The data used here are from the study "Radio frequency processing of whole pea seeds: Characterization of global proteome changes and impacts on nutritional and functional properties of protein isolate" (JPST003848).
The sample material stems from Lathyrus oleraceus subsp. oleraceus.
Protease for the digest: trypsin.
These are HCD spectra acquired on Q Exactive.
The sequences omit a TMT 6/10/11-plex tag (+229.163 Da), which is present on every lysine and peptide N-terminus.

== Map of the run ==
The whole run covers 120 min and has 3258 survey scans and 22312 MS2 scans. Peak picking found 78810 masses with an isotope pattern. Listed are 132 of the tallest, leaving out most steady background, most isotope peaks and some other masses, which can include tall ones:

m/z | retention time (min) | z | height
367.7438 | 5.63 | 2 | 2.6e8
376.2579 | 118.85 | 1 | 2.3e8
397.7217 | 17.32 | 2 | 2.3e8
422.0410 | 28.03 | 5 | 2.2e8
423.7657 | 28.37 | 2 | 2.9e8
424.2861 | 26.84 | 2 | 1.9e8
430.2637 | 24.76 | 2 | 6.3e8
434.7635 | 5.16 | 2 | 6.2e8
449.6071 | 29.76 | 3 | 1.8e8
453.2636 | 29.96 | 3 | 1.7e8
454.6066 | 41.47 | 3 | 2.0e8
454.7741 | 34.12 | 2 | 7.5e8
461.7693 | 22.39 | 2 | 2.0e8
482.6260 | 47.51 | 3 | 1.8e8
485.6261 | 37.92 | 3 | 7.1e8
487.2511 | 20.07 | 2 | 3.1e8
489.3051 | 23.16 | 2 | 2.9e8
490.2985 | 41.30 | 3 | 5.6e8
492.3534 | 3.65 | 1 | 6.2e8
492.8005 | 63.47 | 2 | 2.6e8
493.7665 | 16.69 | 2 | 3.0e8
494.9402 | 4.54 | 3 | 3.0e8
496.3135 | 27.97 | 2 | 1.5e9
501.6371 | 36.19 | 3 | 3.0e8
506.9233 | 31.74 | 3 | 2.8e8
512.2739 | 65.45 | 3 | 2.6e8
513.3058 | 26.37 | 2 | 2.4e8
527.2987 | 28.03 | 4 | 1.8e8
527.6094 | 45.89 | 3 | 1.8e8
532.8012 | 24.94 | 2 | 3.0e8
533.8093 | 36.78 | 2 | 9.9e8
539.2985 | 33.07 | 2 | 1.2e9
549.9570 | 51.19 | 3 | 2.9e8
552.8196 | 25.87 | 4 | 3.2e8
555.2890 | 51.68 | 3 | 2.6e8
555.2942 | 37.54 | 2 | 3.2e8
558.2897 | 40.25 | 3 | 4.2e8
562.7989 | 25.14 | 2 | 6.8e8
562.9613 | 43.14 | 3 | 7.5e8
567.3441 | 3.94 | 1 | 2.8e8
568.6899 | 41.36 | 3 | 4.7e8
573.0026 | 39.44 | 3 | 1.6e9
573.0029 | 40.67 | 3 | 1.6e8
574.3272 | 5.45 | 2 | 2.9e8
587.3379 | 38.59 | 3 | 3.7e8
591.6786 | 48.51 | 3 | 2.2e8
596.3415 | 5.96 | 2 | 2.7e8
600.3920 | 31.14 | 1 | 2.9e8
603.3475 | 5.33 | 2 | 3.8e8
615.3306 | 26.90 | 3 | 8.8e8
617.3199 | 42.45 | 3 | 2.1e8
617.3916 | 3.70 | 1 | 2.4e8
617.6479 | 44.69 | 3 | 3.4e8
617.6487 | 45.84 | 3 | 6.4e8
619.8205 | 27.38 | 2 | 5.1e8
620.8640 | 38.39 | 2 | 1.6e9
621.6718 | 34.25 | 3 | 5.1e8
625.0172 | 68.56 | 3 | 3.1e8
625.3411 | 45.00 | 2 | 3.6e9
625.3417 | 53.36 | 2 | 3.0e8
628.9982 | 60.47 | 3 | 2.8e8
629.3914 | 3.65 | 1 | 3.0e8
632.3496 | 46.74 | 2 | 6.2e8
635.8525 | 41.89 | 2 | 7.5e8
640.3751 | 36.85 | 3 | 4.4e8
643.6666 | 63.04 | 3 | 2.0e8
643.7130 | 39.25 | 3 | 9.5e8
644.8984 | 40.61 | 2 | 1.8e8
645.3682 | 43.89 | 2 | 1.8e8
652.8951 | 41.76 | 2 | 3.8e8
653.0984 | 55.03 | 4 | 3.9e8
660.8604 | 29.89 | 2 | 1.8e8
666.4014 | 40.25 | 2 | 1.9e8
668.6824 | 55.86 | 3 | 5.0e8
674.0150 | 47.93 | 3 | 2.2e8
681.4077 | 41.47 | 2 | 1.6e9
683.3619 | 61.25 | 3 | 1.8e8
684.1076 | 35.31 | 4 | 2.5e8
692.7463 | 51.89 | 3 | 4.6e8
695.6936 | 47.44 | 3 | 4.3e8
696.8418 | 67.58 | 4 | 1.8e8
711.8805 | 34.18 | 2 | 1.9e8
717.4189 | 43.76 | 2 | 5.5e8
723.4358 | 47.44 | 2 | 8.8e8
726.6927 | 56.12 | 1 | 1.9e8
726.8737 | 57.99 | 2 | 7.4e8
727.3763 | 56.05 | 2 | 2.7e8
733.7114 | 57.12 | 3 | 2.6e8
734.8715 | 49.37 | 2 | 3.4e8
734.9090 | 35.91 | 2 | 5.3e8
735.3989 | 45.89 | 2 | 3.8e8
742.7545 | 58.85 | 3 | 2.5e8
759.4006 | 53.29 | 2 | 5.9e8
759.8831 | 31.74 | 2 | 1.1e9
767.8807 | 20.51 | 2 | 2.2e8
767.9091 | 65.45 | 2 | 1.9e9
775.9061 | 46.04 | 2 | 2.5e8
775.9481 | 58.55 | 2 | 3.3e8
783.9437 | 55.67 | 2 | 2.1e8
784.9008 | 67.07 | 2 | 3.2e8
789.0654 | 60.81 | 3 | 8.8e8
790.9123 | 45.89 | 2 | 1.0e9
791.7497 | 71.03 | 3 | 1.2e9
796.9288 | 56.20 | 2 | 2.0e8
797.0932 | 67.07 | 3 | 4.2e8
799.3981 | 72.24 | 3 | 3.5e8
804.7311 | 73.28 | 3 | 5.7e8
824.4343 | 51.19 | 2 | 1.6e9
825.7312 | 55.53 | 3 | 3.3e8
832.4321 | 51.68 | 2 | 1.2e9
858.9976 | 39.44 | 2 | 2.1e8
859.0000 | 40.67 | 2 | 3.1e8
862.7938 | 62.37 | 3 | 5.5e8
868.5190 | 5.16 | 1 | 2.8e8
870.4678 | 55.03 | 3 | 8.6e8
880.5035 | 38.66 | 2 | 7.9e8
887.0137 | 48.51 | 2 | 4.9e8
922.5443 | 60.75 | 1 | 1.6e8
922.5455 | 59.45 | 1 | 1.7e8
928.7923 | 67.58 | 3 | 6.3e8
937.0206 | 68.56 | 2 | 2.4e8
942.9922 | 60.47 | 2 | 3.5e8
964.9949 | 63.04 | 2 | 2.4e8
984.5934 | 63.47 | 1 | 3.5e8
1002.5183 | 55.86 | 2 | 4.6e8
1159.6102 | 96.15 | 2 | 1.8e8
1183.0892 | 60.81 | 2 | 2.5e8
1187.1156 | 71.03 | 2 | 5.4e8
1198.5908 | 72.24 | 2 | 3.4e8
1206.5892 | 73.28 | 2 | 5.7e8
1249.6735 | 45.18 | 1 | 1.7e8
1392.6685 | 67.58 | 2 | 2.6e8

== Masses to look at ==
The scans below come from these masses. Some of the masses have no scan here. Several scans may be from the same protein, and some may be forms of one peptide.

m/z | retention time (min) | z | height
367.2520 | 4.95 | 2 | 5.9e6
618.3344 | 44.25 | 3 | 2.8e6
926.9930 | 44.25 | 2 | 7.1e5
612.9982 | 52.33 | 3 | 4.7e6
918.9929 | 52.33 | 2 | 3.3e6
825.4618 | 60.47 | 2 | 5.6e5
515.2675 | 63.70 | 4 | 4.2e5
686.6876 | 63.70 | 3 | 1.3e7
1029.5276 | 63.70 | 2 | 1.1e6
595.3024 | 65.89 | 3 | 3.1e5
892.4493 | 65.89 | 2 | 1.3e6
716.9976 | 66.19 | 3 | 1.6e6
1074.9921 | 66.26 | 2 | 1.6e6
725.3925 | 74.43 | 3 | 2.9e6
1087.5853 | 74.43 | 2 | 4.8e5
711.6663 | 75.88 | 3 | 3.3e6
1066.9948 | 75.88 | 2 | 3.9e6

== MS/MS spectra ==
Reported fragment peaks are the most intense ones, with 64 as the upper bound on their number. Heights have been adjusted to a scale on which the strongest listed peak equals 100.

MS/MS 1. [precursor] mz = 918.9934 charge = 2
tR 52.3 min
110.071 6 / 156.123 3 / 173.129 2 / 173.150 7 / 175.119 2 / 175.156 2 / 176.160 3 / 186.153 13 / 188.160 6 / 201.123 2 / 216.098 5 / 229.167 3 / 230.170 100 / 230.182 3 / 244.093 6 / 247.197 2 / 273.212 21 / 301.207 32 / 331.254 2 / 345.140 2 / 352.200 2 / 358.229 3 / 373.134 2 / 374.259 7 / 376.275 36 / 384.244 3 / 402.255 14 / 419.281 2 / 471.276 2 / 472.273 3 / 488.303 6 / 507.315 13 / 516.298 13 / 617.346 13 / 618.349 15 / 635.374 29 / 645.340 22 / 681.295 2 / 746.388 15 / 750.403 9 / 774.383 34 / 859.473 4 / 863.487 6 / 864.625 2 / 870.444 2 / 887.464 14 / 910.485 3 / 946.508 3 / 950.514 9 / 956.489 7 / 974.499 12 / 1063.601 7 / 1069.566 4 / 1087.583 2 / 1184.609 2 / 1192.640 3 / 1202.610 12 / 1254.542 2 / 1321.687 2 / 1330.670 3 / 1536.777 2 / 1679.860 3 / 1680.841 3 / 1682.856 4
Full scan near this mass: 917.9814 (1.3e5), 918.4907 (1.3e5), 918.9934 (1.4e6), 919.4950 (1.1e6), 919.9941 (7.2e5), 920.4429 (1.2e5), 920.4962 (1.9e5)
Matched peaks:
ion	m/z
y1	376.275
y2	507.315
y3	635.374
y4	750.403
y5	863.487
y6	950.514
y7	1063.601
y8	1192.640
y9	1321.687
y11	1536.777
b1	301.207
b2	402.255
b3	516.298
b4	645.340
b5	774.383
b6	887.464
b7	974.499
b8	1087.583
b9	1202.610
b10	1330.670
y3-NH3	618.349
b2-H2O	384.244
b6-NH3	870.444
b7-H2O	956.489
b8-H2O	1069.566
b9-H2O	1184.609
a1	273.212
a2	374.259
a3	488.303
a4	617.346
a5	746.388
a6	859.473
a7	946.508
parent-NH3++	910.485
internal LS-CO	173.129
internal LS	201.123
internal TN	216.098
internal NE	244.093
internal TNE	345.140
internal NEE	373.134
cleaved tag	230.170
Likeliest peptide: ATNEELSLDQMK (very strong)
Protein: Poly [ADP-ribose] polymerase (KIW84_074439, A0A9D4VTX5)

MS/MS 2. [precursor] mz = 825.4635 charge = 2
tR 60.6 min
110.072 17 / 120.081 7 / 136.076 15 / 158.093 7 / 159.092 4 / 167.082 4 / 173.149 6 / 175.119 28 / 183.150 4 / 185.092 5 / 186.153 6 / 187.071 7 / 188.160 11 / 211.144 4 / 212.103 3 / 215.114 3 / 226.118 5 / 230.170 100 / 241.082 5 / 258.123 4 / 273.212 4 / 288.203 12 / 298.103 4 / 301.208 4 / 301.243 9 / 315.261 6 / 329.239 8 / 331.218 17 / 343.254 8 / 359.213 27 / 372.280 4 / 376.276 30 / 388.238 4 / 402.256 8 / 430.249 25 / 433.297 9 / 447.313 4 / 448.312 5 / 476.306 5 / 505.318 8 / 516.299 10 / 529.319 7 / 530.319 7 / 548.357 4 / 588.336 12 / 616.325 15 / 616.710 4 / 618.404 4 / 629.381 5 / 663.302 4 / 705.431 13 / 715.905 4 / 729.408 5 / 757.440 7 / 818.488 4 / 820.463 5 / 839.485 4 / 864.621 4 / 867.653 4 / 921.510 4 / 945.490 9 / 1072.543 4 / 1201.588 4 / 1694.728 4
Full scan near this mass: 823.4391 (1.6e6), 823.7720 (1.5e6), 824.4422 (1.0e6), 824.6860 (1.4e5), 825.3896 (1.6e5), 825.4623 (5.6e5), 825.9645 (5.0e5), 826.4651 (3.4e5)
Matched peaks:
ion	m/z
y1	376.276
y2	505.318
y3	618.404
y4	705.431
y5	820.463
y6	921.510
b1	359.213
b2	430.249
b3	616.325
b4	729.408
b6	945.490
a1	331.218
a2	402.256
a3	588.336
imm(W)	159.092
cleaved tag	230.170
Likeliest peptide: EAWLTDSIEK (very strong)
Protein: Poly [ADP-ribose] polymerase (KIW84_074439, A0A9D4VTX5)

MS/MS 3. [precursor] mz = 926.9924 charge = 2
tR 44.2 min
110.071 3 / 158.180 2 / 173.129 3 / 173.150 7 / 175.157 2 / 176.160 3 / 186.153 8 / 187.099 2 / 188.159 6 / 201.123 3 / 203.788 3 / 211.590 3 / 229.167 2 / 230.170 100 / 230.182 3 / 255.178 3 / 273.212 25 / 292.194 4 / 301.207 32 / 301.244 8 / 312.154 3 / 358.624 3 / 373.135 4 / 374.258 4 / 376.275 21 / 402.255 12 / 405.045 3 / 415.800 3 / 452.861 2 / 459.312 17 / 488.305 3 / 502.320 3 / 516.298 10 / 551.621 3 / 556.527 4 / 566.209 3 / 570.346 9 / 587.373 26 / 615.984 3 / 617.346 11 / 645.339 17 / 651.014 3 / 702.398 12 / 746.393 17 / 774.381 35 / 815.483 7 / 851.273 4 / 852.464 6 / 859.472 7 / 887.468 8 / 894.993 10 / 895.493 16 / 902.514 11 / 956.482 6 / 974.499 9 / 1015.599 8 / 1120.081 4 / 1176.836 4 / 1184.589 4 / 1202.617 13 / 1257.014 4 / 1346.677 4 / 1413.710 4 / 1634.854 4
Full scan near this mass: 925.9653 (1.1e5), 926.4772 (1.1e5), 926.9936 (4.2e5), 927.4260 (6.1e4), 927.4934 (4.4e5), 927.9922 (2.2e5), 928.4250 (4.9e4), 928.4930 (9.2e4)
Against scan 1, this peptide measures about 16.00 Da heavier. The peaks in common include that scan's b2, b3, b4, b5, b6, b7, b9 and y1.
Matched peaks:
ion	m/z
y1	376.275
b1	301.207
b2	402.255
b3	516.298
b4	645.339
b5	774.381
b6	887.468
b7	974.499
b9	1202.617
y2-CH4SO	459.312
y3-CH4SO	587.373
y4-CH4SO	702.398
y5-CH4SO	815.483
y6-CH4SO	902.514
y7-CH4SO	1015.599
b7-H2O	956.482
b9-H2O	1184.589
b11-CH4SO	1413.710
a1	273.212
a2	374.258
a3	488.305
a4	617.346
a6	859.472
parent-CH4SO++	894.993
internal NEE	373.135
cleaved tag	230.170
parent-CH4SO++ isotope	895.493
Likeliest peptide: ATNEELSLDQM(ox)K (very strong)
Protein: Poly [ADP-ribose] polymerase (KIW84_074439, A0A9D4VTX5)

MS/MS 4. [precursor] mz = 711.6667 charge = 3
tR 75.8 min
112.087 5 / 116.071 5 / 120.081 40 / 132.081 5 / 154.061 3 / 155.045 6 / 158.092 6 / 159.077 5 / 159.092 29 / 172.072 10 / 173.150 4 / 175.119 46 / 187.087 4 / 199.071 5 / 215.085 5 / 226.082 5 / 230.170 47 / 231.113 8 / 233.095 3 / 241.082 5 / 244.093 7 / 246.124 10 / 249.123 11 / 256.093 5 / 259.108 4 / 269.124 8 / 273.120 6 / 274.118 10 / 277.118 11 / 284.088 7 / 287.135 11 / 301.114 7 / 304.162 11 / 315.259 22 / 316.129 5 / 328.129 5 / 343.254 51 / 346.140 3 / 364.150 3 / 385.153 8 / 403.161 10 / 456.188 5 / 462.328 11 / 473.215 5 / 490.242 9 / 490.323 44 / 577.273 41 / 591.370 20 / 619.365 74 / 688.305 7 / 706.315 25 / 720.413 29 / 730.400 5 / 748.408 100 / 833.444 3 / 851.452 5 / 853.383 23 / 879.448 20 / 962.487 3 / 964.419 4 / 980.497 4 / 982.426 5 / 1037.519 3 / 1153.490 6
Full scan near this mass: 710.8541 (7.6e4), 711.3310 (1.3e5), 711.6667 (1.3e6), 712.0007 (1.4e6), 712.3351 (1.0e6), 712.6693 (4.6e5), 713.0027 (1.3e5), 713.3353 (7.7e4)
Matched peaks:
ion	m/z
y1	175.119
y2	304.162
y3	490.242
y4	577.273
y5	706.315
y6	853.383
y7	982.426
y9	1153.490
b1	343.254
b2	490.323
b3	619.365
b4	748.408
b5	879.448
b6	980.497
b7	1037.519
y1-NH3	158.092
y2-NH3	287.135
y3-NH3	473.215
y5-H2O	688.305
y7-H2O	964.419
b4-H2O	730.400
b6-H2O	962.487
a1	315.259
a2	462.328
a3	591.370
a4	720.413
a5	851.452
internal TG	159.077
internal GN	172.072
internal MT-H2O	215.085
internal NE-H2O	226.082
internal MT	233.095
internal NE	244.093
internal SW-CO	246.124
internal FE-CO	249.123
internal FE-H2O	259.108
internal TGN	273.120
internal SW	274.118
internal FE	277.118
internal GNE	301.114
internal WE	316.129
internal FES-H2O	346.140
internal FES	364.150
internal ESW-H2O	385.153
internal ESW	403.161
imm(R-NH3)	112.087
imm(F)	120.081
imm(W)	159.092
cleaved tag	230.170
Likeliest peptide: LFEEMTGNEFESWER (very strong)
Protein: Poly [ADP-ribose] polymerase (KIW84_074439, A0A9D4VTX5)

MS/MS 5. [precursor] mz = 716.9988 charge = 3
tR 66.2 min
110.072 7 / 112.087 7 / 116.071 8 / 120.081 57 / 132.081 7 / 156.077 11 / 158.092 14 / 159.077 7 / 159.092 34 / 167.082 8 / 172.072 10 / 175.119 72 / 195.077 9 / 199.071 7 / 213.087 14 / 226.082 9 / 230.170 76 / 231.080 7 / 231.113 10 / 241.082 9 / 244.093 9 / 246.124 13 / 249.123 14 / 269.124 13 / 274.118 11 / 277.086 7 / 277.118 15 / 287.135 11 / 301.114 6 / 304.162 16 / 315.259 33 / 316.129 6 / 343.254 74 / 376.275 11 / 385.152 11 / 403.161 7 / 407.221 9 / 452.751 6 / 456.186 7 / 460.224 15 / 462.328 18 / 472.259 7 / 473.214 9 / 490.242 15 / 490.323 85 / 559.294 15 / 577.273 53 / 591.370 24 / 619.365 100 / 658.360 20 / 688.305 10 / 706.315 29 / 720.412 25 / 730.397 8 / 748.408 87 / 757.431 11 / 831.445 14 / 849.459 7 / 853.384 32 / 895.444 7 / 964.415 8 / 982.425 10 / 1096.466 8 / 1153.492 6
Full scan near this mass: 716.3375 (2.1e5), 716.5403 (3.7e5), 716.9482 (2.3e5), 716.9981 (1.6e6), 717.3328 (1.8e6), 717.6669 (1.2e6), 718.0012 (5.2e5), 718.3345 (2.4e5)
Against scan 4, this peptide measures about 16.00 Da heavier. Recurring here: scan 4's y1, y2, y3, y4, y5, y6, y7 and y9. Moved by the same mass: scan 4's b5 to 895.444.
Matched peaks:
ion	m/z
y1	175.119
y2	304.162
y3	490.242
y4	577.273
y5	706.315
y6	853.384
y7	982.425
y8	1096.466
y9	1153.492
b1	343.254
b2	490.323
b3	619.365
b4	748.408
b5	895.444
y1-NH3	158.092
y2-NH3	287.135
y3-NH3	473.214
y5-H2O	688.305
y7-H2O	964.415
b4-H2O	730.397
b5-CH4SO	831.445
a1	315.259
a2	462.328
a3	591.370
a4	720.412
internal TG	159.077
internal GN	172.072
internal NE-H2O	226.082
internal NE	244.093
internal SW-CO	246.124
internal FE-CO	249.123
internal SW	274.118
internal EM(ox)	277.086
internal FE	277.118
internal GNE	301.114
internal WE	316.129
internal ESW-H2O	385.152
internal ESW	403.161
imm(R-NH3)	112.087
imm(F)	120.081
imm(W)	159.092
cleaved tag	230.170
Likeliest peptide: LFEEM(ox)TGNEFESWER (very strong)
Protein: Poly [ADP-ribose] polymerase (KIW84_074439, A0A9D4VTX5)

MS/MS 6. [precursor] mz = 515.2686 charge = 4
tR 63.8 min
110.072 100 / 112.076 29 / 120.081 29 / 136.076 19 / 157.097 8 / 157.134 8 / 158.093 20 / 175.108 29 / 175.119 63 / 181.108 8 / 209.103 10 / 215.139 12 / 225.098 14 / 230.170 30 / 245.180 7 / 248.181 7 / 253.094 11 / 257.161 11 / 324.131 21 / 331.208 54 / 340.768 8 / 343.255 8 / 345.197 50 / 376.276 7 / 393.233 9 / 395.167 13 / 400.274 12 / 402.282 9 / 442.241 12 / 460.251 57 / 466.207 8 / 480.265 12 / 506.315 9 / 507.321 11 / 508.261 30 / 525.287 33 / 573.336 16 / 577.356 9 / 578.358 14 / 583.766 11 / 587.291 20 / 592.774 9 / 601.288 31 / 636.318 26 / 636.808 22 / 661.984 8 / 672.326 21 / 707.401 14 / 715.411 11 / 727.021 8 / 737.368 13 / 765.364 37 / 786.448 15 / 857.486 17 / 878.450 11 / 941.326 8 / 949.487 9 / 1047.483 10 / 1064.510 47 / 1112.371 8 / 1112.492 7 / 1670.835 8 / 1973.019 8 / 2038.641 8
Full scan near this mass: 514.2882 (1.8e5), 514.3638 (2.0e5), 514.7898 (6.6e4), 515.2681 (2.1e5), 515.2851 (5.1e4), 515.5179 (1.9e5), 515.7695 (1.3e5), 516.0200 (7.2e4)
Matched peaks:
ion	m/z
y1	175.119
y3	331.208
y4	460.251
y5	573.336
y7	715.411
y8	786.448
y9	857.486
b1	345.197
b2	508.261
b3	636.318
b4	765.364
b5	878.450
b6	949.487
b7	1064.510
b8++	601.288
b9++	636.808
b10++	672.326
y1-NH3	158.093
y2-NH3	257.161
y4-H2O	442.241
b7-NH3	1047.483
b8-NH3++	592.774
a2	480.265
a4	737.368
internal GV	157.097
internal HA-CO	181.108
internal HA	209.103
internal DH-CO	225.098
internal DH	253.094
internal ADH	324.131
internal ADHA	395.167
imm(H)	110.072
imm(Y)	136.076
cleaved tag	230.170
Likeliest peptide: DYQEIADHAAAALEGVR (very strong)
Protein: Poly [ADP-ribose] polymerase (KIW84_074439, A0A9D4VTX5)

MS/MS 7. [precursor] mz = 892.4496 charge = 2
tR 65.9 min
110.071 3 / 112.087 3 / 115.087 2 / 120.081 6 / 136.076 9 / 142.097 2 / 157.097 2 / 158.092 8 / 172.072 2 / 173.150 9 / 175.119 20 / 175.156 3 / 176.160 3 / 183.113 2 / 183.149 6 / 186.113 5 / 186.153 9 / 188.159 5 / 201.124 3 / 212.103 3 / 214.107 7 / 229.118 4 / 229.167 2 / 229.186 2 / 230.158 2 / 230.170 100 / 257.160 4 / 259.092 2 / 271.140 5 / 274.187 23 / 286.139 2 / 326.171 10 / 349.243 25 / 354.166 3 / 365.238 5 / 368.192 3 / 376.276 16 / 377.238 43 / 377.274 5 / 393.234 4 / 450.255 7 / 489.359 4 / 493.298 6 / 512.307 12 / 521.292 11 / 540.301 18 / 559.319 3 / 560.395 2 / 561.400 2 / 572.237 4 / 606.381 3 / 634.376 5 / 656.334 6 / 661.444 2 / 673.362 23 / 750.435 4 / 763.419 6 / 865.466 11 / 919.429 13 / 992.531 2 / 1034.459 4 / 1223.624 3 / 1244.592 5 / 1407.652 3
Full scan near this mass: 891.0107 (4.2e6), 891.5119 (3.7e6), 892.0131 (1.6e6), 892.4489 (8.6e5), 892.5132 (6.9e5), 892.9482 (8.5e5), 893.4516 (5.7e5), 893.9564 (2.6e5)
Matched peaks:
ion	m/z
y1	175.119
y2	274.187
y5	559.319
y6	673.362
y8	919.429
y9	1034.459
y11	1244.592
y12	1407.652
b1	377.238
b2	540.301
b4	750.435
b5	865.466
y1-NH3	158.092
y2-NH3	257.160
y6-NH3	656.334
a1	349.243
a2	512.307
internal GV	157.097
internal NG	172.072
internal ID-CO	201.124
internal ID	229.118
internal NGV	271.140
internal GVE	286.139
internal PID	326.171
internal PIDMD	572.237
imm(R-NH3)	112.087
imm(F)	120.081
imm(Y)	136.076
cleaved tag	230.170
Likeliest peptide: FYPIDMDNGVEVR (very strong)
Protein: Poly [ADP-ribose] polymerase (KIW84_074439, A0A9D4VTX5)
Likely co-fragmented peptide: YGAIEEVETAIK, 2+, precursor 891.01. Ions: y1 376.276, b2 450.255, y2 489.359, b3 521.292, y3 560.395, b4 634.376, y4 661.444, b5 763.419

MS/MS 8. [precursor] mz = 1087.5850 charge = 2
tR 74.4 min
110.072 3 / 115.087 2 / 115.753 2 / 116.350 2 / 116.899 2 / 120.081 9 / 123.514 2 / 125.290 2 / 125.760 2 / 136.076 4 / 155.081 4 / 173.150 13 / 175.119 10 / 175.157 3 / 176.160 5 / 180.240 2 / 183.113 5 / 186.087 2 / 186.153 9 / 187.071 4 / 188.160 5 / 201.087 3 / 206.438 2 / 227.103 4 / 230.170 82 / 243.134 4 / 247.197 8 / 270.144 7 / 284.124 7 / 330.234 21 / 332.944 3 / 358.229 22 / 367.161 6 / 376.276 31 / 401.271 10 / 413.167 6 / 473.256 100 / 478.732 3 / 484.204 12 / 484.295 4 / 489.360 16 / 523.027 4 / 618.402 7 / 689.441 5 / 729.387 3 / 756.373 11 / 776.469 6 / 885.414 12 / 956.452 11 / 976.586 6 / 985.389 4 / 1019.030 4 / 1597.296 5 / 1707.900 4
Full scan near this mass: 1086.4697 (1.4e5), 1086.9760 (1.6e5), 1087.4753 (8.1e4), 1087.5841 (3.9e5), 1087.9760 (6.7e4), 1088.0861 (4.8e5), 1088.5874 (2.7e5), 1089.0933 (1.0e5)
Matched peaks:
ion	m/z
y1	376.276
y2	489.360
y3	618.402
y4	689.441
y5	776.469
y7	976.586
b1	358.229
b2	473.256
b5	756.373
b6	885.414
b7	956.452
a1	330.234
internal PG	155.081
internal GE	187.071
internal EA	201.087
internal IE	243.134
internal PGE	284.124
internal PGEE	413.167
internal PGEEA	484.204
cleaved tag	230.170
Likeliest peptide: QDPGEEAIESLSAELK (very strong)
Protein: Poly [ADP-ribose] polymerase (KIW84_074439, A0A9D4VTX5)

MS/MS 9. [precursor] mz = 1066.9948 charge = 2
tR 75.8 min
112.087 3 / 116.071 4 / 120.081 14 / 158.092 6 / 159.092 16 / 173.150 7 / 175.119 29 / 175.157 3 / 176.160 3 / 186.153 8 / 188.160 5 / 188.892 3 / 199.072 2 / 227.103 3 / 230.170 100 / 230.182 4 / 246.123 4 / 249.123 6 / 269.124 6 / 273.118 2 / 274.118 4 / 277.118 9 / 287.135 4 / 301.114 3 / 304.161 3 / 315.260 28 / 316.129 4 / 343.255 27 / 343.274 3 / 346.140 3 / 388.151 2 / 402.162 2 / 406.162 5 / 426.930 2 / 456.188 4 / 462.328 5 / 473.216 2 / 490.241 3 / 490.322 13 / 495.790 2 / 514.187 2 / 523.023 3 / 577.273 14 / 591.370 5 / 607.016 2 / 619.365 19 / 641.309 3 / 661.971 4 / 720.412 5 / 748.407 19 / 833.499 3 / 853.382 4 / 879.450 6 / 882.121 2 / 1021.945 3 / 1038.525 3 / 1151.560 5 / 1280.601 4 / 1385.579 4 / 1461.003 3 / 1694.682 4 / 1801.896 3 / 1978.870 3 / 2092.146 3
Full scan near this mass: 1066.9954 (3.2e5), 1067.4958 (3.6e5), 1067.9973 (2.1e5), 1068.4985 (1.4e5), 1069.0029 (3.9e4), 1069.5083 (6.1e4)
The same neutral mass as scan 4, at another charge and at about the same time. Recurring here: scan 4's b3, b4, b5, y1, y2, y3, y4 and y6.
Matched peaks:
ion	m/z
y1	175.119
y2	304.161
y3	490.241
y4	577.273
y6	853.382
y11	1385.579
b1	343.255
b2	490.322
b3	619.365
b4	748.407
b5	879.450
b8	1151.560
b9	1280.601
y1-NH3	158.092
y2-NH3	287.135
y3-NH3	473.216
a1	315.260
a2	462.328
a3	591.370
a4	720.412
internal SW-CO	246.123
internal FE-CO	249.123
internal TGN	273.118
internal SW	274.118
internal FE	277.118
internal GNE	301.114
internal WE	316.129
internal FEE-H2O	388.151
internal TGNE	402.162
internal FEE	406.162
imm(R-NH3)	112.087
imm(F)	120.081
imm(W)	159.092
cleaved tag	230.170
Likeliest peptide: LFEEMTGNEFESWER (very strong)
Protein: Poly [ADP-ribose] polymerase (KIW84_074439, A0A9D4VTX5)

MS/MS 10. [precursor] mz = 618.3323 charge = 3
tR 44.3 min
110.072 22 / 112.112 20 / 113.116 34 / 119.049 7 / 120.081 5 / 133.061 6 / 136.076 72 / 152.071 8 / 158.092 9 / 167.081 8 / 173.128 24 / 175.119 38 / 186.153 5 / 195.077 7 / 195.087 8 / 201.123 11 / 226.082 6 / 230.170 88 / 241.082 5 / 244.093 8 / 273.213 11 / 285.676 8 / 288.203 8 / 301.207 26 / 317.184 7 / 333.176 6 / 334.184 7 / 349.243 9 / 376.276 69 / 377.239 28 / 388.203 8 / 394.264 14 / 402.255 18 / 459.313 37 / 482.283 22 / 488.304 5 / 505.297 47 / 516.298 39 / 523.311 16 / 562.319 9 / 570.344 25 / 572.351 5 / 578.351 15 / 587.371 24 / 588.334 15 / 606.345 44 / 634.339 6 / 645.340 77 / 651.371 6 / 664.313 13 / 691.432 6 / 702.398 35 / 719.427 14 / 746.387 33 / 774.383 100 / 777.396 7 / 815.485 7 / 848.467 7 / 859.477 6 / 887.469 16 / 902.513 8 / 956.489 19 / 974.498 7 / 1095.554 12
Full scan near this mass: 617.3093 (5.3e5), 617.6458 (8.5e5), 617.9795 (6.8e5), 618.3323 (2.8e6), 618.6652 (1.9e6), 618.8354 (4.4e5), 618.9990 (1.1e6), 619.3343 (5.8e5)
The same neutral mass as scan 3, at another charge and at about the same time. Recurring here: that scan's b1, b2, b3, b4, b5, b6, b7 and y1.
Matched peaks:
ion	m/z
y1	376.276
y2	523.311
y3	651.371
b1	301.207
b2	402.255
b3	516.298
b4	645.340
b5	774.383
b6	887.469
b7	974.498
y2-CH4SO	459.313
y2-H2O	505.297
y3-CH4SO	587.371
y3-NH3	634.339
y4-CH4SO	702.398
y5-CH4SO	815.485
y6-CH4SO	902.513
b7-H2O	956.489
a1	273.213
a3	488.304
a5	746.387
a6	859.477
cleaved tag	230.170
Likeliest peptide: ATNEELSLDQM(ox)K (very strong)
Protein: Poly [ADP-ribose] polymerase (KIW84_074439, A0A9D4VTX5)

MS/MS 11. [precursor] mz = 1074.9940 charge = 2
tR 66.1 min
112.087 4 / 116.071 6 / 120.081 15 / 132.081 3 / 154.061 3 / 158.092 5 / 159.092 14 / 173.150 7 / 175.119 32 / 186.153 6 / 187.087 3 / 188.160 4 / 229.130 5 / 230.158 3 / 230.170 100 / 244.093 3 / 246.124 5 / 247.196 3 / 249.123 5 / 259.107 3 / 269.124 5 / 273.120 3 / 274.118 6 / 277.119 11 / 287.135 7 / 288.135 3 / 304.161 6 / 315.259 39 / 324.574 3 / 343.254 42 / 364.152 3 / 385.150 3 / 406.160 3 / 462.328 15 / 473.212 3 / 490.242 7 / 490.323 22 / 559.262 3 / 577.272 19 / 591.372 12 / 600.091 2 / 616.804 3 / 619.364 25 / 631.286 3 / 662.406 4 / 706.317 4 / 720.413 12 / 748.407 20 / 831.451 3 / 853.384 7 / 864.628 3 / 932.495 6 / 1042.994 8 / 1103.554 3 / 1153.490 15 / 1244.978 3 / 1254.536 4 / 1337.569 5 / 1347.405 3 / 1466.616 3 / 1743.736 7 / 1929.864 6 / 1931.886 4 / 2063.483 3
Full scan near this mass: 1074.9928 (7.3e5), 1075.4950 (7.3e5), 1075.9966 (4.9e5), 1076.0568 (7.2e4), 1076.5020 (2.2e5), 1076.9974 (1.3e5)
The same neutral mass as scan 5, at another charge and at about the same time. The peaks in common include that scan's b4, y1, y2, y3, y4, y5, y6 and y9.
Matched peaks:
ion	m/z
y1	175.119
y2	304.161
y3	490.242
y4	577.272
y5	706.317
y6	853.384
y9	1153.490
y10	1254.536
b1	343.254
b2	490.323
b3	619.364
b4	748.407
y1-NH3	158.092
y2-NH3	287.135
y3-NH3	473.212
y4-H2O	559.262
y11-CH4SO	1337.569
y12-CH4SO	1466.616
b6-CH4SO	932.495
b8-CH4SO	1103.554
a1	315.259
a2	462.328
a3	591.372
a4	720.413
parent-CH4SO++	1042.994
internal NE	244.093
internal SW-CO	246.124
internal FE-CO	249.123
internal FE-H2O	259.107
internal TGN	273.120
internal SW	274.118
internal FE	277.119
internal FES	364.152
internal FEE	406.160
imm(R-NH3)	112.087
imm(F)	120.081
imm(W)	159.092
cleaved tag	230.170
Likeliest peptide: LFEEM(ox)TGNEFESWER (very strong)
Protein: Poly [ADP-ribose] polymerase (KIW84_074439, A0A9D4VTX5)

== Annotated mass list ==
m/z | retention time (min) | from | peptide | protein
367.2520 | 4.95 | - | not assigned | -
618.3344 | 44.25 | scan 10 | ATNEELSLDQM(ox)K | Poly [ADP-ribose] polymerase (A0A9D4VTX5)
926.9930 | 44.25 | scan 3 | ATNEELSLDQM(ox)K | Poly [ADP-ribose] polymerase (A0A9D4VTX5)
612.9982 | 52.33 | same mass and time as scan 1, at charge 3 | ATNEELSLDQMK | Poly [ADP-ribose] polymerase (A0A9D4VTX5)
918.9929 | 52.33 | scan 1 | ATNEELSLDQMK | Poly [ADP-ribose] polymerase (A0A9D4VTX5)
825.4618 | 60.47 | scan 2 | EAWLTDSIEK | Poly [ADP-ribose] polymerase (A0A9D4VTX5)
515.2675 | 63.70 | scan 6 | DYQEIADHAAAALEGVR | Poly [ADP-ribose] polymerase (A0A9D4VTX5)
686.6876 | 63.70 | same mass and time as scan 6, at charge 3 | DYQEIADHAAAALEGVR | Poly [ADP-ribose] polymerase (A0A9D4VTX5)
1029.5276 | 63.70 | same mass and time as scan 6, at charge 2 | DYQEIADHAAAALEGVR | Poly [ADP-ribose] polymerase (A0A9D4VTX5)
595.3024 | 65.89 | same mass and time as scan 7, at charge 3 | FYPIDMDNGVEVR | Poly [ADP-ribose] polymerase (A0A9D4VTX5)
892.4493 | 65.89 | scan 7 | FYPIDMDNGVEVR | Poly [ADP-ribose] polymerase (A0A9D4VTX5)
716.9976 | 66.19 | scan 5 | LFEEM(ox)TGNEFESWER | Poly [ADP-ribose] polymerase (A0A9D4VTX5)
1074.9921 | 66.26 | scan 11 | LFEEM(ox)TGNEFESWER | Poly [ADP-ribose] polymerase (A0A9D4VTX5)
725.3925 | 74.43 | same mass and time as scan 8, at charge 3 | QDPGEEAIESLSAELK | Poly [ADP-ribose] polymerase (A0A9D4VTX5)
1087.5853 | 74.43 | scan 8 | QDPGEEAIESLSAELK | Poly [ADP-ribose] polymerase (A0A9D4VTX5)
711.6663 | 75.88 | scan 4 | LFEEMTGNEFESWER | Poly [ADP-ribose] polymerase (A0A9D4VTX5)
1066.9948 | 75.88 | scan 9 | LFEEMTGNEFESWER | Poly [ADP-ribose] polymerase (A0A9D4VTX5)

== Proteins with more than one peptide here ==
- Scans 1, 2, 3, 4, 5, 6, 7, 8, 9, 10 and 11: 6 peptides of Poly [ADP-ribose] polymerase (KIW84_074439, A0A9D4VTX5). These scans cover residues 68-79, 255-264, 291-306, 398-412, 423-435 and 543-559 of its 813 residues.